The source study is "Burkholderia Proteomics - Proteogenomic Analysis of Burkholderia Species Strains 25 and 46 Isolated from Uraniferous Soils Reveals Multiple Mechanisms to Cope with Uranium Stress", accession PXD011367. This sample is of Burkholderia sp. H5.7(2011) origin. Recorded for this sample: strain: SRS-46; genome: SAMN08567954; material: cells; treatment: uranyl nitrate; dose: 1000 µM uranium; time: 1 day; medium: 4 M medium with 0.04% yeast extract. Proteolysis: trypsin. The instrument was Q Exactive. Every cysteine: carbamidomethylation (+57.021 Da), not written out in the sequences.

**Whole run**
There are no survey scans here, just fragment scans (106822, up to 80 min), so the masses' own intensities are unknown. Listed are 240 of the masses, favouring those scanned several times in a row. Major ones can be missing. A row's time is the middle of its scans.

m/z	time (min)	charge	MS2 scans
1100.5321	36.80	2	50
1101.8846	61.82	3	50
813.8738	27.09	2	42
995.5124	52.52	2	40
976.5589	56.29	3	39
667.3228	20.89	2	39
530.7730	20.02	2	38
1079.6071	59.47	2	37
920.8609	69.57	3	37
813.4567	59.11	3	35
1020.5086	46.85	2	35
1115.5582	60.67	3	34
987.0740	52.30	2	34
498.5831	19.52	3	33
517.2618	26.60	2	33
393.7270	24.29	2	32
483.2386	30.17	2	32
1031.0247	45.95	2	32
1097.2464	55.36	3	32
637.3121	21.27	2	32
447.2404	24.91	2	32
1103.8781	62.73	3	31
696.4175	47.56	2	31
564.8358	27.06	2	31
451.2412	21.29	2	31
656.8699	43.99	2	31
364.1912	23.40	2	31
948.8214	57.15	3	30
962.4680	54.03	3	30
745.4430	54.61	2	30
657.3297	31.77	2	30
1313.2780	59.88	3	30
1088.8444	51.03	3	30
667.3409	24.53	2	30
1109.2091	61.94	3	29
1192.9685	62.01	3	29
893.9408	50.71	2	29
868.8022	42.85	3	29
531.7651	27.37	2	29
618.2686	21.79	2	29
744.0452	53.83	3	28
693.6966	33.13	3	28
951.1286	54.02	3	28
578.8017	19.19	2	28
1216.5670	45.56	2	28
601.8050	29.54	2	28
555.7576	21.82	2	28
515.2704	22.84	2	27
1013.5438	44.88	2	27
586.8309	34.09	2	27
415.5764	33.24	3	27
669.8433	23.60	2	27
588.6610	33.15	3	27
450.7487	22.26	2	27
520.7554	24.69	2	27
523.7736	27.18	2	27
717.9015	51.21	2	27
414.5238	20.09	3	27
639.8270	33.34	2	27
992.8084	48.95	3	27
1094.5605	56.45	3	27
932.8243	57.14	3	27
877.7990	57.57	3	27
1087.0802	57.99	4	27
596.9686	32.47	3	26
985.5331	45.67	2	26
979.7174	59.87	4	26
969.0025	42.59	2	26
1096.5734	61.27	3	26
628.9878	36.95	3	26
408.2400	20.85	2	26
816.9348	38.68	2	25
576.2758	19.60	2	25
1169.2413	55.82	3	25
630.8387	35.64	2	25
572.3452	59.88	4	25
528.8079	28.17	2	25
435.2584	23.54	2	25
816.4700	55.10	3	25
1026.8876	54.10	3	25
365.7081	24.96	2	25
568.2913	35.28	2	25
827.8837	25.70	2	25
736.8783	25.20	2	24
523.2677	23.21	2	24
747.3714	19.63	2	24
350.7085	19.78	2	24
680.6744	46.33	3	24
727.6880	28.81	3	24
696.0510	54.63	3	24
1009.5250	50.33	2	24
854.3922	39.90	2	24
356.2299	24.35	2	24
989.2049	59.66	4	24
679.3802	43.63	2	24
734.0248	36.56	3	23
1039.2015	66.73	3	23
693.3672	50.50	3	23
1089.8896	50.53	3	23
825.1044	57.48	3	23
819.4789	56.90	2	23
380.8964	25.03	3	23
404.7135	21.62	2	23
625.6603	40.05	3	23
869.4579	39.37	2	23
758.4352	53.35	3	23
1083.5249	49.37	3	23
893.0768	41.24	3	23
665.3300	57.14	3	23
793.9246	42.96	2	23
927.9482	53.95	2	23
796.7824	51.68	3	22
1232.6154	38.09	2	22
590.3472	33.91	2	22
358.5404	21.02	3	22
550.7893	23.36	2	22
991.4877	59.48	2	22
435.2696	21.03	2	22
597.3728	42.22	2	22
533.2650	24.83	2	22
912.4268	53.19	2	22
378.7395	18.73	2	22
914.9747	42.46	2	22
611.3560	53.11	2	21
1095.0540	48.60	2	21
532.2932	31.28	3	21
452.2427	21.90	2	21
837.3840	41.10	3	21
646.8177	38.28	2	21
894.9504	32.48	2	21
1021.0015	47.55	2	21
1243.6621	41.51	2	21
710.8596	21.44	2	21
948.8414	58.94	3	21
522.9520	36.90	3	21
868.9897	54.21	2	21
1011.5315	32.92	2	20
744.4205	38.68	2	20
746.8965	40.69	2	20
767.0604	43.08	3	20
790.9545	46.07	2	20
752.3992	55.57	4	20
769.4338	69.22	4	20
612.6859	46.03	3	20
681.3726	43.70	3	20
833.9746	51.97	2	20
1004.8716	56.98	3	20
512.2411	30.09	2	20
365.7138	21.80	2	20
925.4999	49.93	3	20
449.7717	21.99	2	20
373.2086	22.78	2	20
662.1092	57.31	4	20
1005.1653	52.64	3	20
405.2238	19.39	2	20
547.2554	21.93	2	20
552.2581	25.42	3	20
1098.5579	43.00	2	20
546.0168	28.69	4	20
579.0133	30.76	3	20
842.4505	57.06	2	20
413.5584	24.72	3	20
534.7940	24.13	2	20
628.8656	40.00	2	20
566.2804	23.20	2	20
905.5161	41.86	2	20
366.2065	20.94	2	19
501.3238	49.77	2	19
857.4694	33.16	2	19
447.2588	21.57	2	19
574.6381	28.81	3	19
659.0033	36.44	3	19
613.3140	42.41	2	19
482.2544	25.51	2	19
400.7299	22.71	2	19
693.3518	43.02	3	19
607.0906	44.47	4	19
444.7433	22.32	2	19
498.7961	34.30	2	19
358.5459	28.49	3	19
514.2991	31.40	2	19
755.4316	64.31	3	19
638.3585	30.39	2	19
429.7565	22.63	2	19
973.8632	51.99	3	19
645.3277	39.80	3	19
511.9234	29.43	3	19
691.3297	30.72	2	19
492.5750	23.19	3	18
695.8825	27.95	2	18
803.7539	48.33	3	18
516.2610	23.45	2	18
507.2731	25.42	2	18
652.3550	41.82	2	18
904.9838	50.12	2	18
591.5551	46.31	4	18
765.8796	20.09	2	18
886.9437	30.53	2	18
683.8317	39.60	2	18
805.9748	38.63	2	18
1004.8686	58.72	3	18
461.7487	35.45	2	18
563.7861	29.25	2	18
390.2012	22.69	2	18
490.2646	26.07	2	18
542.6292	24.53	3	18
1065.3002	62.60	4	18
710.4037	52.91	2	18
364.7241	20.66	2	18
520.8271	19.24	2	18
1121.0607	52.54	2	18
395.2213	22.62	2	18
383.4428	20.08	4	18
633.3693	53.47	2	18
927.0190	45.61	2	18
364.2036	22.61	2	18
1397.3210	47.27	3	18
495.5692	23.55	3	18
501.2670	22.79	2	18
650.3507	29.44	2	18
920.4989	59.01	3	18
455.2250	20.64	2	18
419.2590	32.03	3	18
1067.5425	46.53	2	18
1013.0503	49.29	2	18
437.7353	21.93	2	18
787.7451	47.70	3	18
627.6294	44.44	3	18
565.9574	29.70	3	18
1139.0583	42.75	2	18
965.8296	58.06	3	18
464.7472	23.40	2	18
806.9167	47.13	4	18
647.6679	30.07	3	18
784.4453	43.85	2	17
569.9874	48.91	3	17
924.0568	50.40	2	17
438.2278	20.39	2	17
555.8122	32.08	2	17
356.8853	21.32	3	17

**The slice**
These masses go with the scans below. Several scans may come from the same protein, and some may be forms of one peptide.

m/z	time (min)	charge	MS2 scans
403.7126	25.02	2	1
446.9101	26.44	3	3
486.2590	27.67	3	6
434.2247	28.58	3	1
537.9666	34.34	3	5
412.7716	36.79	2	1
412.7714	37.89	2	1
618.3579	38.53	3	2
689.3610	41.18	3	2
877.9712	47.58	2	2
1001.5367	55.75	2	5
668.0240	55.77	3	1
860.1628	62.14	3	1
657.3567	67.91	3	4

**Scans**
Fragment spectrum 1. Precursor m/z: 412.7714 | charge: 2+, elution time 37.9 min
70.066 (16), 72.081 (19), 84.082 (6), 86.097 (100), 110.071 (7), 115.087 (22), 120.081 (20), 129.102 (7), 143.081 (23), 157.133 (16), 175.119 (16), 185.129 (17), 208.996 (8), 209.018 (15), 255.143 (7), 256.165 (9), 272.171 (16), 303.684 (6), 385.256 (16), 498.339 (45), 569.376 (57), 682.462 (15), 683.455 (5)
Call: AALALLPR
Confidence: near certain, 99%
Ion assignments: 175.119: y1 | 272.171: y2 | 385.256: y3 | 498.339: y4 | 569.376: y5 | 682.462: y6 | 143.081: b2 | 256.165: b3 | 255.143: y2-NH3 | 115.087: a2 | 157.133: AL-CO internal | 185.129: AL internal | 70.066: imm P | 86.097: imm L/I

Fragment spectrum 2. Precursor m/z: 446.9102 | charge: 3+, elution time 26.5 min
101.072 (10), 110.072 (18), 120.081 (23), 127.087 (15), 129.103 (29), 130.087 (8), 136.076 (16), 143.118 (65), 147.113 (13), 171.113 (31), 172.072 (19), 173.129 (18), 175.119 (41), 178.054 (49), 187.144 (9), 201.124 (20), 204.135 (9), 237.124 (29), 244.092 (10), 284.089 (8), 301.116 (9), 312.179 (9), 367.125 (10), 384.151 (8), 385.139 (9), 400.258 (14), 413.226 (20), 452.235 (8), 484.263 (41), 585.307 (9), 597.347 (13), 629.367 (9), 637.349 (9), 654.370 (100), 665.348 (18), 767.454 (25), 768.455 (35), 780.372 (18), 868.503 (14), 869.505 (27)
Call: VAGNETIGLATHR
Confidence: near certain, 99%
Ion assignments: 175.119: y1 | 312.179: y2 | 413.226: y3 | 484.263: y4 | 597.347: y5 | 654.370: y6 | 767.454: y7 | 868.503: y8 | 171.113: b2 | 637.349: y6-NH3 | 143.118: a2 | 172.072: GN internal | 244.092: NE internal | 301.116: GNE internal | 110.072: imm H

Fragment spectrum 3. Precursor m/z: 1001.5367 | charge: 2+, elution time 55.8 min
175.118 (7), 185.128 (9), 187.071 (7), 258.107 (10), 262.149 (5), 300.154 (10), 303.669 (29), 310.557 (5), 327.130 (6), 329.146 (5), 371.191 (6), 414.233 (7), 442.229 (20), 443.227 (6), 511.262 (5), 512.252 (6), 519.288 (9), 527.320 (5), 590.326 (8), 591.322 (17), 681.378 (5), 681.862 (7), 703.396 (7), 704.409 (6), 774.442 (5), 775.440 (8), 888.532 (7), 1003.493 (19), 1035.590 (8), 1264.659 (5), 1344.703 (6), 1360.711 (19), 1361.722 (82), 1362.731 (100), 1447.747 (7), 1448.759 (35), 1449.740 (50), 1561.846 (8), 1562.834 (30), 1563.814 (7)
Call: LAAGELSPNDFLALASGLSR
Confidence: near certain, 99%
Ion assignments: 175.118: y1 | 262.149: y2 | 519.288: y5 | 590.326: y6 | 703.396: y7 | 774.442: y8 | 1360.711: y13 | 1447.747: y14 | 185.128: b2 | 442.229: b5 | 414.233: a5

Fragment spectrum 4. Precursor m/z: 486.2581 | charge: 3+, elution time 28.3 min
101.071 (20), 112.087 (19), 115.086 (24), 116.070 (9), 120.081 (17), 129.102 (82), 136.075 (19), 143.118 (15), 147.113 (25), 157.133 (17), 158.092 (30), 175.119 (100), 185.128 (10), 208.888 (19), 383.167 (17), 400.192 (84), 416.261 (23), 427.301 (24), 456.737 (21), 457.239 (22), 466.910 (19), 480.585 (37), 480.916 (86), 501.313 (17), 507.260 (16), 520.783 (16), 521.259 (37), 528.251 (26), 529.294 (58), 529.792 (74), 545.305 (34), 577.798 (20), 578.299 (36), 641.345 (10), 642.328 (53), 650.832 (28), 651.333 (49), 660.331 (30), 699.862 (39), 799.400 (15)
Call: RGADQLRDELQR
Confidence: near certain, 99%
Ion assignments: 175.119: y1 | 416.261: y3 | 545.305: y4 | 660.331: y5 | 529.294: y8 2+ | 650.832: y11 2+ | 400.192: b4 | 528.251: b5 | 641.345: b6 | 456.737: b8 2+ | 521.259: b9 2+ | 577.798: b10 2+ | 158.092: y1-NH3 | 642.328: y5-H2O | 799.400: y6-NH3 | 520.783: y8-NH3 2+ | 578.299: y9-NH3 2+ | 383.167: b4-NH3 | 480.585: precursor-NH3 3+ | 101.071: imm Q | 112.087: imm R-NH3 | 457.239: b8 2+ M+1 | 529.792: y8 2+ M+1

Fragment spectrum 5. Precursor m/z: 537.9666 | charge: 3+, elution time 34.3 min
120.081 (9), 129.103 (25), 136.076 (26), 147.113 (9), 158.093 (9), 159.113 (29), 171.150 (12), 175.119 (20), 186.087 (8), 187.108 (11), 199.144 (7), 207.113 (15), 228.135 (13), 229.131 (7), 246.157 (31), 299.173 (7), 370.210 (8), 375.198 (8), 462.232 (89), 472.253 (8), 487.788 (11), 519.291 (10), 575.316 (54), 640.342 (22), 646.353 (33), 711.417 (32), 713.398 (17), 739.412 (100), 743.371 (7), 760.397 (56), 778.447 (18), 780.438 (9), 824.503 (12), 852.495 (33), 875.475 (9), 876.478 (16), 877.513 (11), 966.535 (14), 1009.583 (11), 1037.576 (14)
Call: SVERPAVINSIAEAR
Confidence: near certain, 99%
Ion assignments: 175.119: y1 | 246.157: y2 | 375.198: y3 | 646.353: y6 | 760.397: y7 | 713.398: y13 2+ | 187.108: b2 | 472.253: b4 | 640.342: b6 | 739.412: b7 | 370.210: b7 2+ | 852.495: b8 | 966.535: b9 | 158.093: y1-NH3 | 229.131: y2-NH3 | 743.371: y7-NH3 | 575.316: b11-NH3 2+ | 159.113: a2 | 711.417: a7 | 824.503: a8 | 228.135: IN internal

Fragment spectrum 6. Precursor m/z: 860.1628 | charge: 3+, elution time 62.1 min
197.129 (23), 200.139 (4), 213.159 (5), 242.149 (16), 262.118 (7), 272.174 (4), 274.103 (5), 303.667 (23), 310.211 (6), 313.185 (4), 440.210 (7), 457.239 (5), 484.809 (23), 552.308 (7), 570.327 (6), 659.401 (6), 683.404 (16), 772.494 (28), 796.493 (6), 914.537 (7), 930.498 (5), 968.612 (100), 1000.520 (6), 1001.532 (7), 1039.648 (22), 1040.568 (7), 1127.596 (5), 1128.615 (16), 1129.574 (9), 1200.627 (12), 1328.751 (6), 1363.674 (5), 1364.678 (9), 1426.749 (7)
Call: TGANLLLLDEISEGLAPVIVQTLAK
Confidence: very likely, 90%
Ion assignments: 659.401: y6 | 772.494: y7 | 968.612: y9 | 484.809: y9 2+ | 1039.648: y10 | 457.239: b5 | 570.327: b6 | 683.404: b7 | 796.493: b8 | 1040.568: b10 | 1426.749: b14 | 200.139: y2-H2O | 440.210: b5-NH3 | 552.308: b6-H2O | 197.129: PV internal | 213.159: VI internal | 242.149: GLA internal | 274.103: SEG internal | 310.211: PVI internal

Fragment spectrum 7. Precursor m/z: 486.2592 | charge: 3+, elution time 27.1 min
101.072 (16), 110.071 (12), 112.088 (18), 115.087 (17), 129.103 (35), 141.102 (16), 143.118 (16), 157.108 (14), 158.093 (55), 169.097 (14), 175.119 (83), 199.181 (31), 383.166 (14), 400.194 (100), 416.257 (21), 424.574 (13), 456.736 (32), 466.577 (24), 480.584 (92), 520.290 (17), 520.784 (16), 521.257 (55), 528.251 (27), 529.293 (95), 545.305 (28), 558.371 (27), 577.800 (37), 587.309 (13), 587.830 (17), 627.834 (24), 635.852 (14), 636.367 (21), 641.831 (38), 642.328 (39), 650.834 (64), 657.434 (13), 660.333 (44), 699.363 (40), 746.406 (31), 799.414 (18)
The same precursor as scan 4. The peaks in common include that scan's b8 2+, b9 2+, b10 2+, y1, y4, y5, y8 2+ and y11 2+.
Call: RGADQLRDELQR
Confidence: near certain, 99%
Ion assignments: 175.119: y1 | 545.305: y4 | 660.333: y5 | 529.293: y8 2+ | 650.834: y11 2+ | 400.194: b4 | 528.251: b5 | 456.736: b8 2+ | 521.257: b9 2+ | 577.800: b10 2+ | 641.831: b11 2+ | 157.108: y1-H2O | 158.093: y1-NH3 | 642.328: y5-H2O | 799.414: y6-NH3 | 520.290: y8-H2O 2+ | 520.784: y8-NH3 2+ | 383.166: b4-NH3 | 480.584: precursor-NH3 3+ | 101.072: imm Q | 112.088: imm R-NH3

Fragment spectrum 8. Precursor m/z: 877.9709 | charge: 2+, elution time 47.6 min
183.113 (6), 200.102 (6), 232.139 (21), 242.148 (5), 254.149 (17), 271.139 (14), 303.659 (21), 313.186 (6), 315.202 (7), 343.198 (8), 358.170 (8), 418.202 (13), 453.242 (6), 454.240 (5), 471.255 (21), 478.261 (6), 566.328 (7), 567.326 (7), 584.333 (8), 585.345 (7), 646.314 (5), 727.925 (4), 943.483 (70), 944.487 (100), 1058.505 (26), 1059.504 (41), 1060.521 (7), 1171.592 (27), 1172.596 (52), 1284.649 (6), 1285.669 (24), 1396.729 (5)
Call: LSAAQIIDPTVLDADGR
Confidence: near certain, 99%
Ion assignments: 232.139: y2 | 418.202: y4 | 646.314: y6 | 943.483: y9 | 1058.505: y10 | 1171.592: y11 | 343.198: b4 | 471.255: b5 | 584.333: b6 | 183.113: b2-H2O | 254.149: b3-H2O | 453.242: b5-H2O | 566.328: b6-H2O | 315.202: a4 | 200.102: AQ internal | 242.148: QI internal | 271.139: AAQ internal | 313.186: AQI internal | 358.170: SAAQ internal

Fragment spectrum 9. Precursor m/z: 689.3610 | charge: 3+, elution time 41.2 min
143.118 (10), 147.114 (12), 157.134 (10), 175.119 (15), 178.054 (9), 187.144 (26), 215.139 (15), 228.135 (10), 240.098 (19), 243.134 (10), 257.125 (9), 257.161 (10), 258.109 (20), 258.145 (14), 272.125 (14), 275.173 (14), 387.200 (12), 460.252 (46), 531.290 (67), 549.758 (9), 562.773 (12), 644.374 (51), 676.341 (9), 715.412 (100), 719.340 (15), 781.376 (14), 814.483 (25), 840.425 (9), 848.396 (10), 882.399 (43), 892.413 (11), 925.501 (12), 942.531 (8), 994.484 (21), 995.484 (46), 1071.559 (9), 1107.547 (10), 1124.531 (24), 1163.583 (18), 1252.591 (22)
Call: GAEFDKAYIEQVALAGQQK
Confidence: near certain, 99%
Ion assignments: 147.114: y1 | 275.173: y2 | 460.252: y4 | 531.290: y5 | 644.374: y6 | 715.412: y7 | 814.483: y8 | 942.531: y9 | 258.109: b3 | 719.340: b7 | 882.399: b8 | 995.484: b9 | 1124.531: b10 | 562.773: b10 2+ | 1252.591: b11 | 676.341: b12 2+ | 257.161: y2-H2O | 258.145: y2-NH3 | 925.501: y9-NH3 | 240.098: b3-H2O | 215.139: IE-CO internal | 228.135: QV internal | 243.134: IE internal | 257.125: QQ internal

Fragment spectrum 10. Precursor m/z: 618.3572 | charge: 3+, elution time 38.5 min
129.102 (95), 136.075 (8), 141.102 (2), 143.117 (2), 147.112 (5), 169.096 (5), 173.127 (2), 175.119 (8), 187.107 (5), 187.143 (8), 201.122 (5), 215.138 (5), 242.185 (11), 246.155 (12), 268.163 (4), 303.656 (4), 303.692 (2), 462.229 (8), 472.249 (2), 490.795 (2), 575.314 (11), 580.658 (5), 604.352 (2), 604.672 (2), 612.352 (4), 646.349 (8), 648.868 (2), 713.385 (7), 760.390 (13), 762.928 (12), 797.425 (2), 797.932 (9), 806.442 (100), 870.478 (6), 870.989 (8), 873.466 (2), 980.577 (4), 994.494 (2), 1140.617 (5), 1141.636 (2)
Relative to scan 5, the neutral mass is about 241.17 Da heavier. The peaks in common include scan 5's y1, y2, y6, y7 and y13 2+. Moved by the same mass, divided by the ion's charge: scan 5's b7 to 980.577 (b9 here), b7 2+ to 490.795 (b9 2+ here).
Call: LKSVERPAVINSIAEAR
Confidence: near certain, 99%
Ion assignments: 175.119: y1 | 246.155: y2 | 646.349: y6 | 760.390: y7 | 873.466: y8 | 1140.617: y11 | 648.868: y12 2+ | 713.385: y13 2+ | 762.928: y14 2+ | 806.442: y15 2+ | 870.478: y16 2+ | 580.658: y16 3+ | 242.185: b2 | 980.577: b9 | 490.795: b9 2+ | 604.352: b11 2+ | 797.425: y15-H2O 2+ | 797.932: y15-NH3 2+ | 612.352: precursor-H2O 3+ | 141.102: PA-CO internal | 169.096: PA internal | 173.127: SI-CO internal | 187.107: SV internal | 201.122: SI internal | 268.163: PAV internal | 472.249: SVER internal

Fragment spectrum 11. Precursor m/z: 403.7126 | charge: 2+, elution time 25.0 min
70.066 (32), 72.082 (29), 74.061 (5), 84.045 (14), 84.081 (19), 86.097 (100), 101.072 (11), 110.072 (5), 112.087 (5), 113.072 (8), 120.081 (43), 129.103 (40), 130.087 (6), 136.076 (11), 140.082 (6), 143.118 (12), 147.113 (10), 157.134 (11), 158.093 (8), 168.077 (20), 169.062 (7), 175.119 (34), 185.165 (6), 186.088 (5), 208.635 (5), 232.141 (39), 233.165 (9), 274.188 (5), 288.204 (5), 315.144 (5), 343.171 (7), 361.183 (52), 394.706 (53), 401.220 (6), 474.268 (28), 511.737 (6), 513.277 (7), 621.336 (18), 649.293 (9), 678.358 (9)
Call: QGFIEGR
Confidence: near certain, 99%
Ion assignments: 175.119: y1 | 232.141: y2 | 361.183: y3 | 474.268: y4 | 621.336: y5 | 678.358: y6 | 186.088: b2 | 343.171: y3-H2O | 168.077: b2-H2O | 169.062: b2-NH3 | 315.144: b3-H2O | 101.072: a1 | 158.093: a2 | 394.706: precursor-H2O 2+ | 84.045: imm E-H2O | 86.097: imm L/I | 112.087: imm R-NH3 | 120.081: imm F

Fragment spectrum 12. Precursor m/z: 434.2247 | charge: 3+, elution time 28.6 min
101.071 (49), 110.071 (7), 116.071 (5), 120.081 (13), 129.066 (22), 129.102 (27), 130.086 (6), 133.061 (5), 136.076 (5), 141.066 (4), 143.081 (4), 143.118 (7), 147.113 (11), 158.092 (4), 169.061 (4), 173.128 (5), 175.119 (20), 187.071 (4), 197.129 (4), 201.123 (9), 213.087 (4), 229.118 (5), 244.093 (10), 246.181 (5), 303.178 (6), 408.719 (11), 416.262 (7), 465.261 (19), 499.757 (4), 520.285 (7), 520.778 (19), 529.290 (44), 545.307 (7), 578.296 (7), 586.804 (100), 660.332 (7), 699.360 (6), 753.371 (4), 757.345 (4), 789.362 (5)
Relative to scan 4, the neutral mass is about 156.10 Da lighter. Shared peaks include scan 4's y1, y3, y4, y5 and y8 2+. Moved by the same mass: that scan's b4 to 244.093 (b3 here).
Call: GADQLRDELQR
Confidence: near certain, 99%
Ion assignments: 175.119: y1 | 303.178: y2 | 416.262: y3 | 545.307: y4 | 660.332: y5 | 408.719: y6 2+ | 465.261: y7 2+ | 529.290: y8 2+ | 586.804: y9 2+ | 129.066: b2 | 244.093: b3 | 158.092: y1-NH3 | 520.285: y8-H2O 2+ | 520.778: y8-NH3 2+ | 578.296: y9-NH3 2+ | 101.071: a2 | 187.071: AD internal

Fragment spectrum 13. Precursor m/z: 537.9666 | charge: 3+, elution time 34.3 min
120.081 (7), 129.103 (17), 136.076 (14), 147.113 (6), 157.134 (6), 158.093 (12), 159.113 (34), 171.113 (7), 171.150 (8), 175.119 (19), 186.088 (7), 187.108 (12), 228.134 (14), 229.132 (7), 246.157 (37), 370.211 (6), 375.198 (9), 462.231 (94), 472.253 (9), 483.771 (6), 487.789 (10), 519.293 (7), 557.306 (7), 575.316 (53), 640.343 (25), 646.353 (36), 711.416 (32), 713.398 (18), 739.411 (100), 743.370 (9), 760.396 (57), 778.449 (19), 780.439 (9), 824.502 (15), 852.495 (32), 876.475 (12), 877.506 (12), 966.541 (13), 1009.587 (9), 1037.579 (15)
The same precursor as scan 5 and at about the same time. The peaks in common include that scan's b8, b9, y1, y2, y3, y6, y7 and y13 2+.
Call: SVERPAVINSIAEAR
Confidence: near certain, 99%
Ion assignments: 175.119: y1 | 246.157: y2 | 375.198: y3 | 646.353: y6 | 760.396: y7 | 713.398: y13 2+ | 187.108: b2 | 472.253: b4 | 640.343: b6 | 739.411: b7 | 370.211: b7 2+ | 852.495: b8 | 966.541: b9 | 483.771: b9 2+ | 158.093: y1-NH3 | 229.132: y2-NH3 | 743.370: y7-NH3 | 575.316: b11-NH3 2+ | 159.113: a2 | 711.416: a7 | 824.502: a8 | 171.113: AV internal | 228.134: IN internal

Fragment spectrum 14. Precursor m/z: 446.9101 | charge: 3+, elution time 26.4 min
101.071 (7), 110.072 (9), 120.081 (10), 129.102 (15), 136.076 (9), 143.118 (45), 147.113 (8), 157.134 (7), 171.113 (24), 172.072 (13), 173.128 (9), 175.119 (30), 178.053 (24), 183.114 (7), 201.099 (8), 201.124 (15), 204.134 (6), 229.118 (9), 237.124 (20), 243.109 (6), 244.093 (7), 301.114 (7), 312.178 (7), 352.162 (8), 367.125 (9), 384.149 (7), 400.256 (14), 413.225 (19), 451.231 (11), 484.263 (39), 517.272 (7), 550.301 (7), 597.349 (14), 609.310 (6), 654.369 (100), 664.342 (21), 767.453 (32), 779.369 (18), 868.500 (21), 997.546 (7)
Same precursor as scan 2 and at about the same time. Recurring here: scan 2's y1, y2, y3, y4, y5, y6, y7 and y8.
Call: VAGNETIGLATHR
Confidence: near certain, 99%
Ion assignments: 175.119: y1 | 312.178: y2 | 413.225: y3 | 484.263: y4 | 597.349: y5 | 654.369: y6 | 767.453: y7 | 868.500: y8 | 997.546: y9 | 171.113: b2 | 143.118: a2 | 172.072: GN internal | 243.109: AGN internal | 244.093: NE internal | 301.114: GNE internal | 110.072: imm H

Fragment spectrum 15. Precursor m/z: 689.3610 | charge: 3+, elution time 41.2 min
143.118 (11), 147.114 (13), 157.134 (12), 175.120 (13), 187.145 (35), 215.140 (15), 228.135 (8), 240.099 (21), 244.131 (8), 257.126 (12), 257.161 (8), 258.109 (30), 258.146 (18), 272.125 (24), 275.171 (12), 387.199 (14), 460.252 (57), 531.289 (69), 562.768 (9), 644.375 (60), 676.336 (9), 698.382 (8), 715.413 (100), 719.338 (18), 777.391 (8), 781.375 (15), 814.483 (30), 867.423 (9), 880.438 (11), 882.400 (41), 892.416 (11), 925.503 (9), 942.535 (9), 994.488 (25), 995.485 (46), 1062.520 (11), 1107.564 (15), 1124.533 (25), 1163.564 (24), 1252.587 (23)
The same precursor as scan 9 and at about the same time. Shared peaks include scan 9's y1, y2, y4, y5, y6, y7, y8 and y9.
Call: GAEFDKAYIEQVALAGQQK
Confidence: near certain, 99%
Ion assignments: 147.114: y1 | 275.171: y2 | 460.252: y4 | 531.289: y5 | 644.375: y6 | 715.413: y7 | 814.483: y8 | 942.535: y9 | 258.109: b3 | 719.338: b7 | 882.400: b8 | 995.485: b9 | 1124.533: b10 | 562.768: b10 2+ | 1252.587: b11 | 676.336: b12 2+ | 257.161: y2-H2O | 258.146: y2-NH3 | 698.382: y7-NH3 | 240.099: b3-H2O | 228.135: QV internal | 244.131: DK internal | 257.126: QQ internal

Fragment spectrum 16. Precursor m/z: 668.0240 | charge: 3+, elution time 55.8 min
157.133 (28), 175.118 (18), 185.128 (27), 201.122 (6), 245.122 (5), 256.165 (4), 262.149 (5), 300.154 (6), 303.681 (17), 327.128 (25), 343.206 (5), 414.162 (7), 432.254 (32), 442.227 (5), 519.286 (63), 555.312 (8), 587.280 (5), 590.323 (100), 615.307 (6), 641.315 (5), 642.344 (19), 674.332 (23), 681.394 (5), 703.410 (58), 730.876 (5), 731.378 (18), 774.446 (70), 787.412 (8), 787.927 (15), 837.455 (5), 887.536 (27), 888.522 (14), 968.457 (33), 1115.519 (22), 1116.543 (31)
The same neutral mass as scan 3, at another charge and at about the same time. The peaks in common include scan 3's b2, b5, y1, y2, y5, y6, y7 and y8.
Call: LAAGELSPNDFLALASGLSR
Confidence: near certain, 99%
Ion assignments: 175.118: y1 | 262.149: y2 | 432.254: y4 | 519.286: y5 | 590.323: y6 | 703.410: y7 | 774.446: y8 | 887.536: y9 | 185.128: b2 | 256.165: b3 | 442.227: b5 | 555.312: b6 | 642.344: b7 | 968.457: b10 | 1115.519: b11 | 245.122: y2-NH3 | 343.206: y7-H2O 2+ | 157.133: a2 | 201.122: LS internal | 300.154: GEL internal | 327.128: PND internal | 414.162: SPND internal | 587.280: PNDFL internal

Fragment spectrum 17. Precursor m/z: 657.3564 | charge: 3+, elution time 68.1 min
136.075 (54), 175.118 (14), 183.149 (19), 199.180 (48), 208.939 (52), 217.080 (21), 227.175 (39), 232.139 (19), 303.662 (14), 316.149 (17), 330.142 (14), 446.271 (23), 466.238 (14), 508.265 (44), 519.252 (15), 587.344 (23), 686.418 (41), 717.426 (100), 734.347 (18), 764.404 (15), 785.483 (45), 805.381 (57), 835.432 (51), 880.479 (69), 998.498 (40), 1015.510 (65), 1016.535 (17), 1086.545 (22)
Call: unassigned

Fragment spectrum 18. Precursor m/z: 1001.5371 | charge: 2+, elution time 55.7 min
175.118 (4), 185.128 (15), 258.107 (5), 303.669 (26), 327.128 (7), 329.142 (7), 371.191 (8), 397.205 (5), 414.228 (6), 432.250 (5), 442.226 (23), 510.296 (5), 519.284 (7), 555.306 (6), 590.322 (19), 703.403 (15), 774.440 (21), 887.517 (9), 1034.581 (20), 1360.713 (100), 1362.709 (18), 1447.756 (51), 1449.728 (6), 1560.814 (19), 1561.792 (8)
Same precursor as scan 3 and at about the same time. Shared peaks include that scan's b5, y1, y5, y6, y7, y8, y13 and y14.
Call: LAAGELSPNDFLALASGLSR
Confidence: near certain, 99%
Ion assignments: 175.118: y1 | 432.250: y4 | 519.284: y5 | 590.322: y6 | 703.403: y7 | 774.440: y8 | 887.517: y9 | 1034.581: y10 | 1360.713: y13 | 1447.756: y14 | 1560.814: y15 | 185.128: b2 | 442.226: b5 | 555.306: b6 | 414.228: a5 | 258.107: AGE internal | 327.128: PND internal | 329.142: AAGE internal | 371.191: AGEL internal

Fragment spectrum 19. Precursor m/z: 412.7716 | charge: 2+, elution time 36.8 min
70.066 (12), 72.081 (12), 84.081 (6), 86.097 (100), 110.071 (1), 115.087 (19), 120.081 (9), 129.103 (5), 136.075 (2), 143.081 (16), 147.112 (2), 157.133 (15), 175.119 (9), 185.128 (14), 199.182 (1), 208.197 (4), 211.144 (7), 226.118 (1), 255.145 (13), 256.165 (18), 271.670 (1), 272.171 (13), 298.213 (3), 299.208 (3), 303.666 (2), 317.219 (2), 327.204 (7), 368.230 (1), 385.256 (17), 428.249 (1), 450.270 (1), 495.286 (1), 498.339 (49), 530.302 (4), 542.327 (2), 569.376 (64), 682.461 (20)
The same precursor as scan 1. The peaks in common include that scan's b2, b3, y1, y2, y3, y4, y5 and y6.
Call: AALALLPR
Confidence: near certain, 99%
Ion assignments: 175.119: y1 | 272.171: y2 | 385.256: y3 | 498.339: y4 | 569.376: y5 | 682.461: y6 | 143.081: b2 | 256.165: b3 | 327.204: b4 | 255.145: y2-NH3 | 368.230: y3-NH3 | 115.087: a2 | 299.208: a4 | 157.133: AL-CO internal | 185.128: AL internal | 211.144: LP internal | 298.213: LAL internal | 70.066: imm P | 86.097: imm L/I

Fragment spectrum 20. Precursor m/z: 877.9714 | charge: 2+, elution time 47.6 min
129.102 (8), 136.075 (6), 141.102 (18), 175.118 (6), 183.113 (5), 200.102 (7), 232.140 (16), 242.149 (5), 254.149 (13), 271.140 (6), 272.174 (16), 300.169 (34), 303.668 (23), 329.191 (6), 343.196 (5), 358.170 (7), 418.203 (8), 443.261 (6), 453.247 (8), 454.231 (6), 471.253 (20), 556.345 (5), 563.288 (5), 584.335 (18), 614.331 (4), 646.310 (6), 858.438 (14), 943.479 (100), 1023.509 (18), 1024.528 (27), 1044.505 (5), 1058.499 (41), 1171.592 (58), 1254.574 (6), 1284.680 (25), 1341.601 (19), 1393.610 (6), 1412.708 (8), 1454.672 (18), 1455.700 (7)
Same precursor as scan 8 and at about the same time. The peaks in common include scan 8's b5, b6, y2, y4, y6, y9, y10 and y11.
Call: LSAAQIIDPTVLDADGR
Confidence: near certain, 99%
Ion assignments: 175.118: y1 | 232.140: y2 | 418.203: y4 | 646.310: y6 | 943.479: y9 | 1058.499: y10 | 1171.592: y11 | 1284.680: y12 | 343.196: b4 | 471.253: b5 | 584.335: b6 | 183.113: b2-H2O | 254.149: b3-H2O | 453.247: b5-H2O | 454.231: b5-NH3 | 443.261: a5 | 556.345: a6 | 200.102: AQ internal | 242.149: QI internal | 271.140: AAQ internal | 358.170: SAAQ internal

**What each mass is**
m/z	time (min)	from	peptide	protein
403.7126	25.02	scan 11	QGFIEGR	greA
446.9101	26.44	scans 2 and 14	VAGNETIGLATHR	Branched chain amino acid ABC transporter ATPase (A0AAE8NEP0)
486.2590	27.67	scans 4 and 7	RGADQLRDELQR	greA
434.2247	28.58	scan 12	GADQLRDELQR	greA
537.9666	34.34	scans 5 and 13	SVERPAVINSIAEAR	a variant or close relative of greA
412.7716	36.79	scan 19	AALALLPR	Type II secretion system protein GspL (A0A119V1P8)
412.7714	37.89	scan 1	AALALLPR	Type II secretion system protein GspL (A0A119V1P8)
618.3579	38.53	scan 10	LKSVERPAVINSIAEAR	a variant or close relative of greA
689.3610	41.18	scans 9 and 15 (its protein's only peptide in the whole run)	GAEFDKAYIEQVALAGQQK	DUF4142 domain-containing protein (A0A1B4Q229) (rests on one peptide)
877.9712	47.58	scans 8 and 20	LSAAQIIDPTVLDADGR	a variant or close relative of greA
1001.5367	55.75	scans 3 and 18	LAAGELSPNDFLALASGLSR	Type II secretion system protein GspL (A0A119V1P8)
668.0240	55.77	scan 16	LAAGELSPNDFLALASGLSR	Type II secretion system protein GspL (A0A119V1P8)
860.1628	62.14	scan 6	TGANLLLLDEISEGLAPVIVQTLAK	a variant or close relative of Branched chain amino acid ABC transporter ATPase (A0AAE8NEP0)
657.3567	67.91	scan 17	unassigned	-

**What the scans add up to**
- Scans 1, 3, 16, 18 and 19: 2 peptides of Type II secretion system protein GspL (WJ35_11090, A0A119V1P8, Burkholderia ubonensis). These scans cover residues 42-49 and 383-402 of its 462 residues.
- Scans 2, 6 and 14: 2 peptides of Branched chain amino acid ABC transporter ATPase (livF_8, A0AAE8NEP0, Burkholderia cepacia) or of its close relatives.
- Scans 4, 5, 7, 8, 10, 11, 12, 13 and 20: 6 peptides of Transcription elongation factor GreA (greA, A0A118CKF4, Burkholderia ubonensis) or of its close relatives.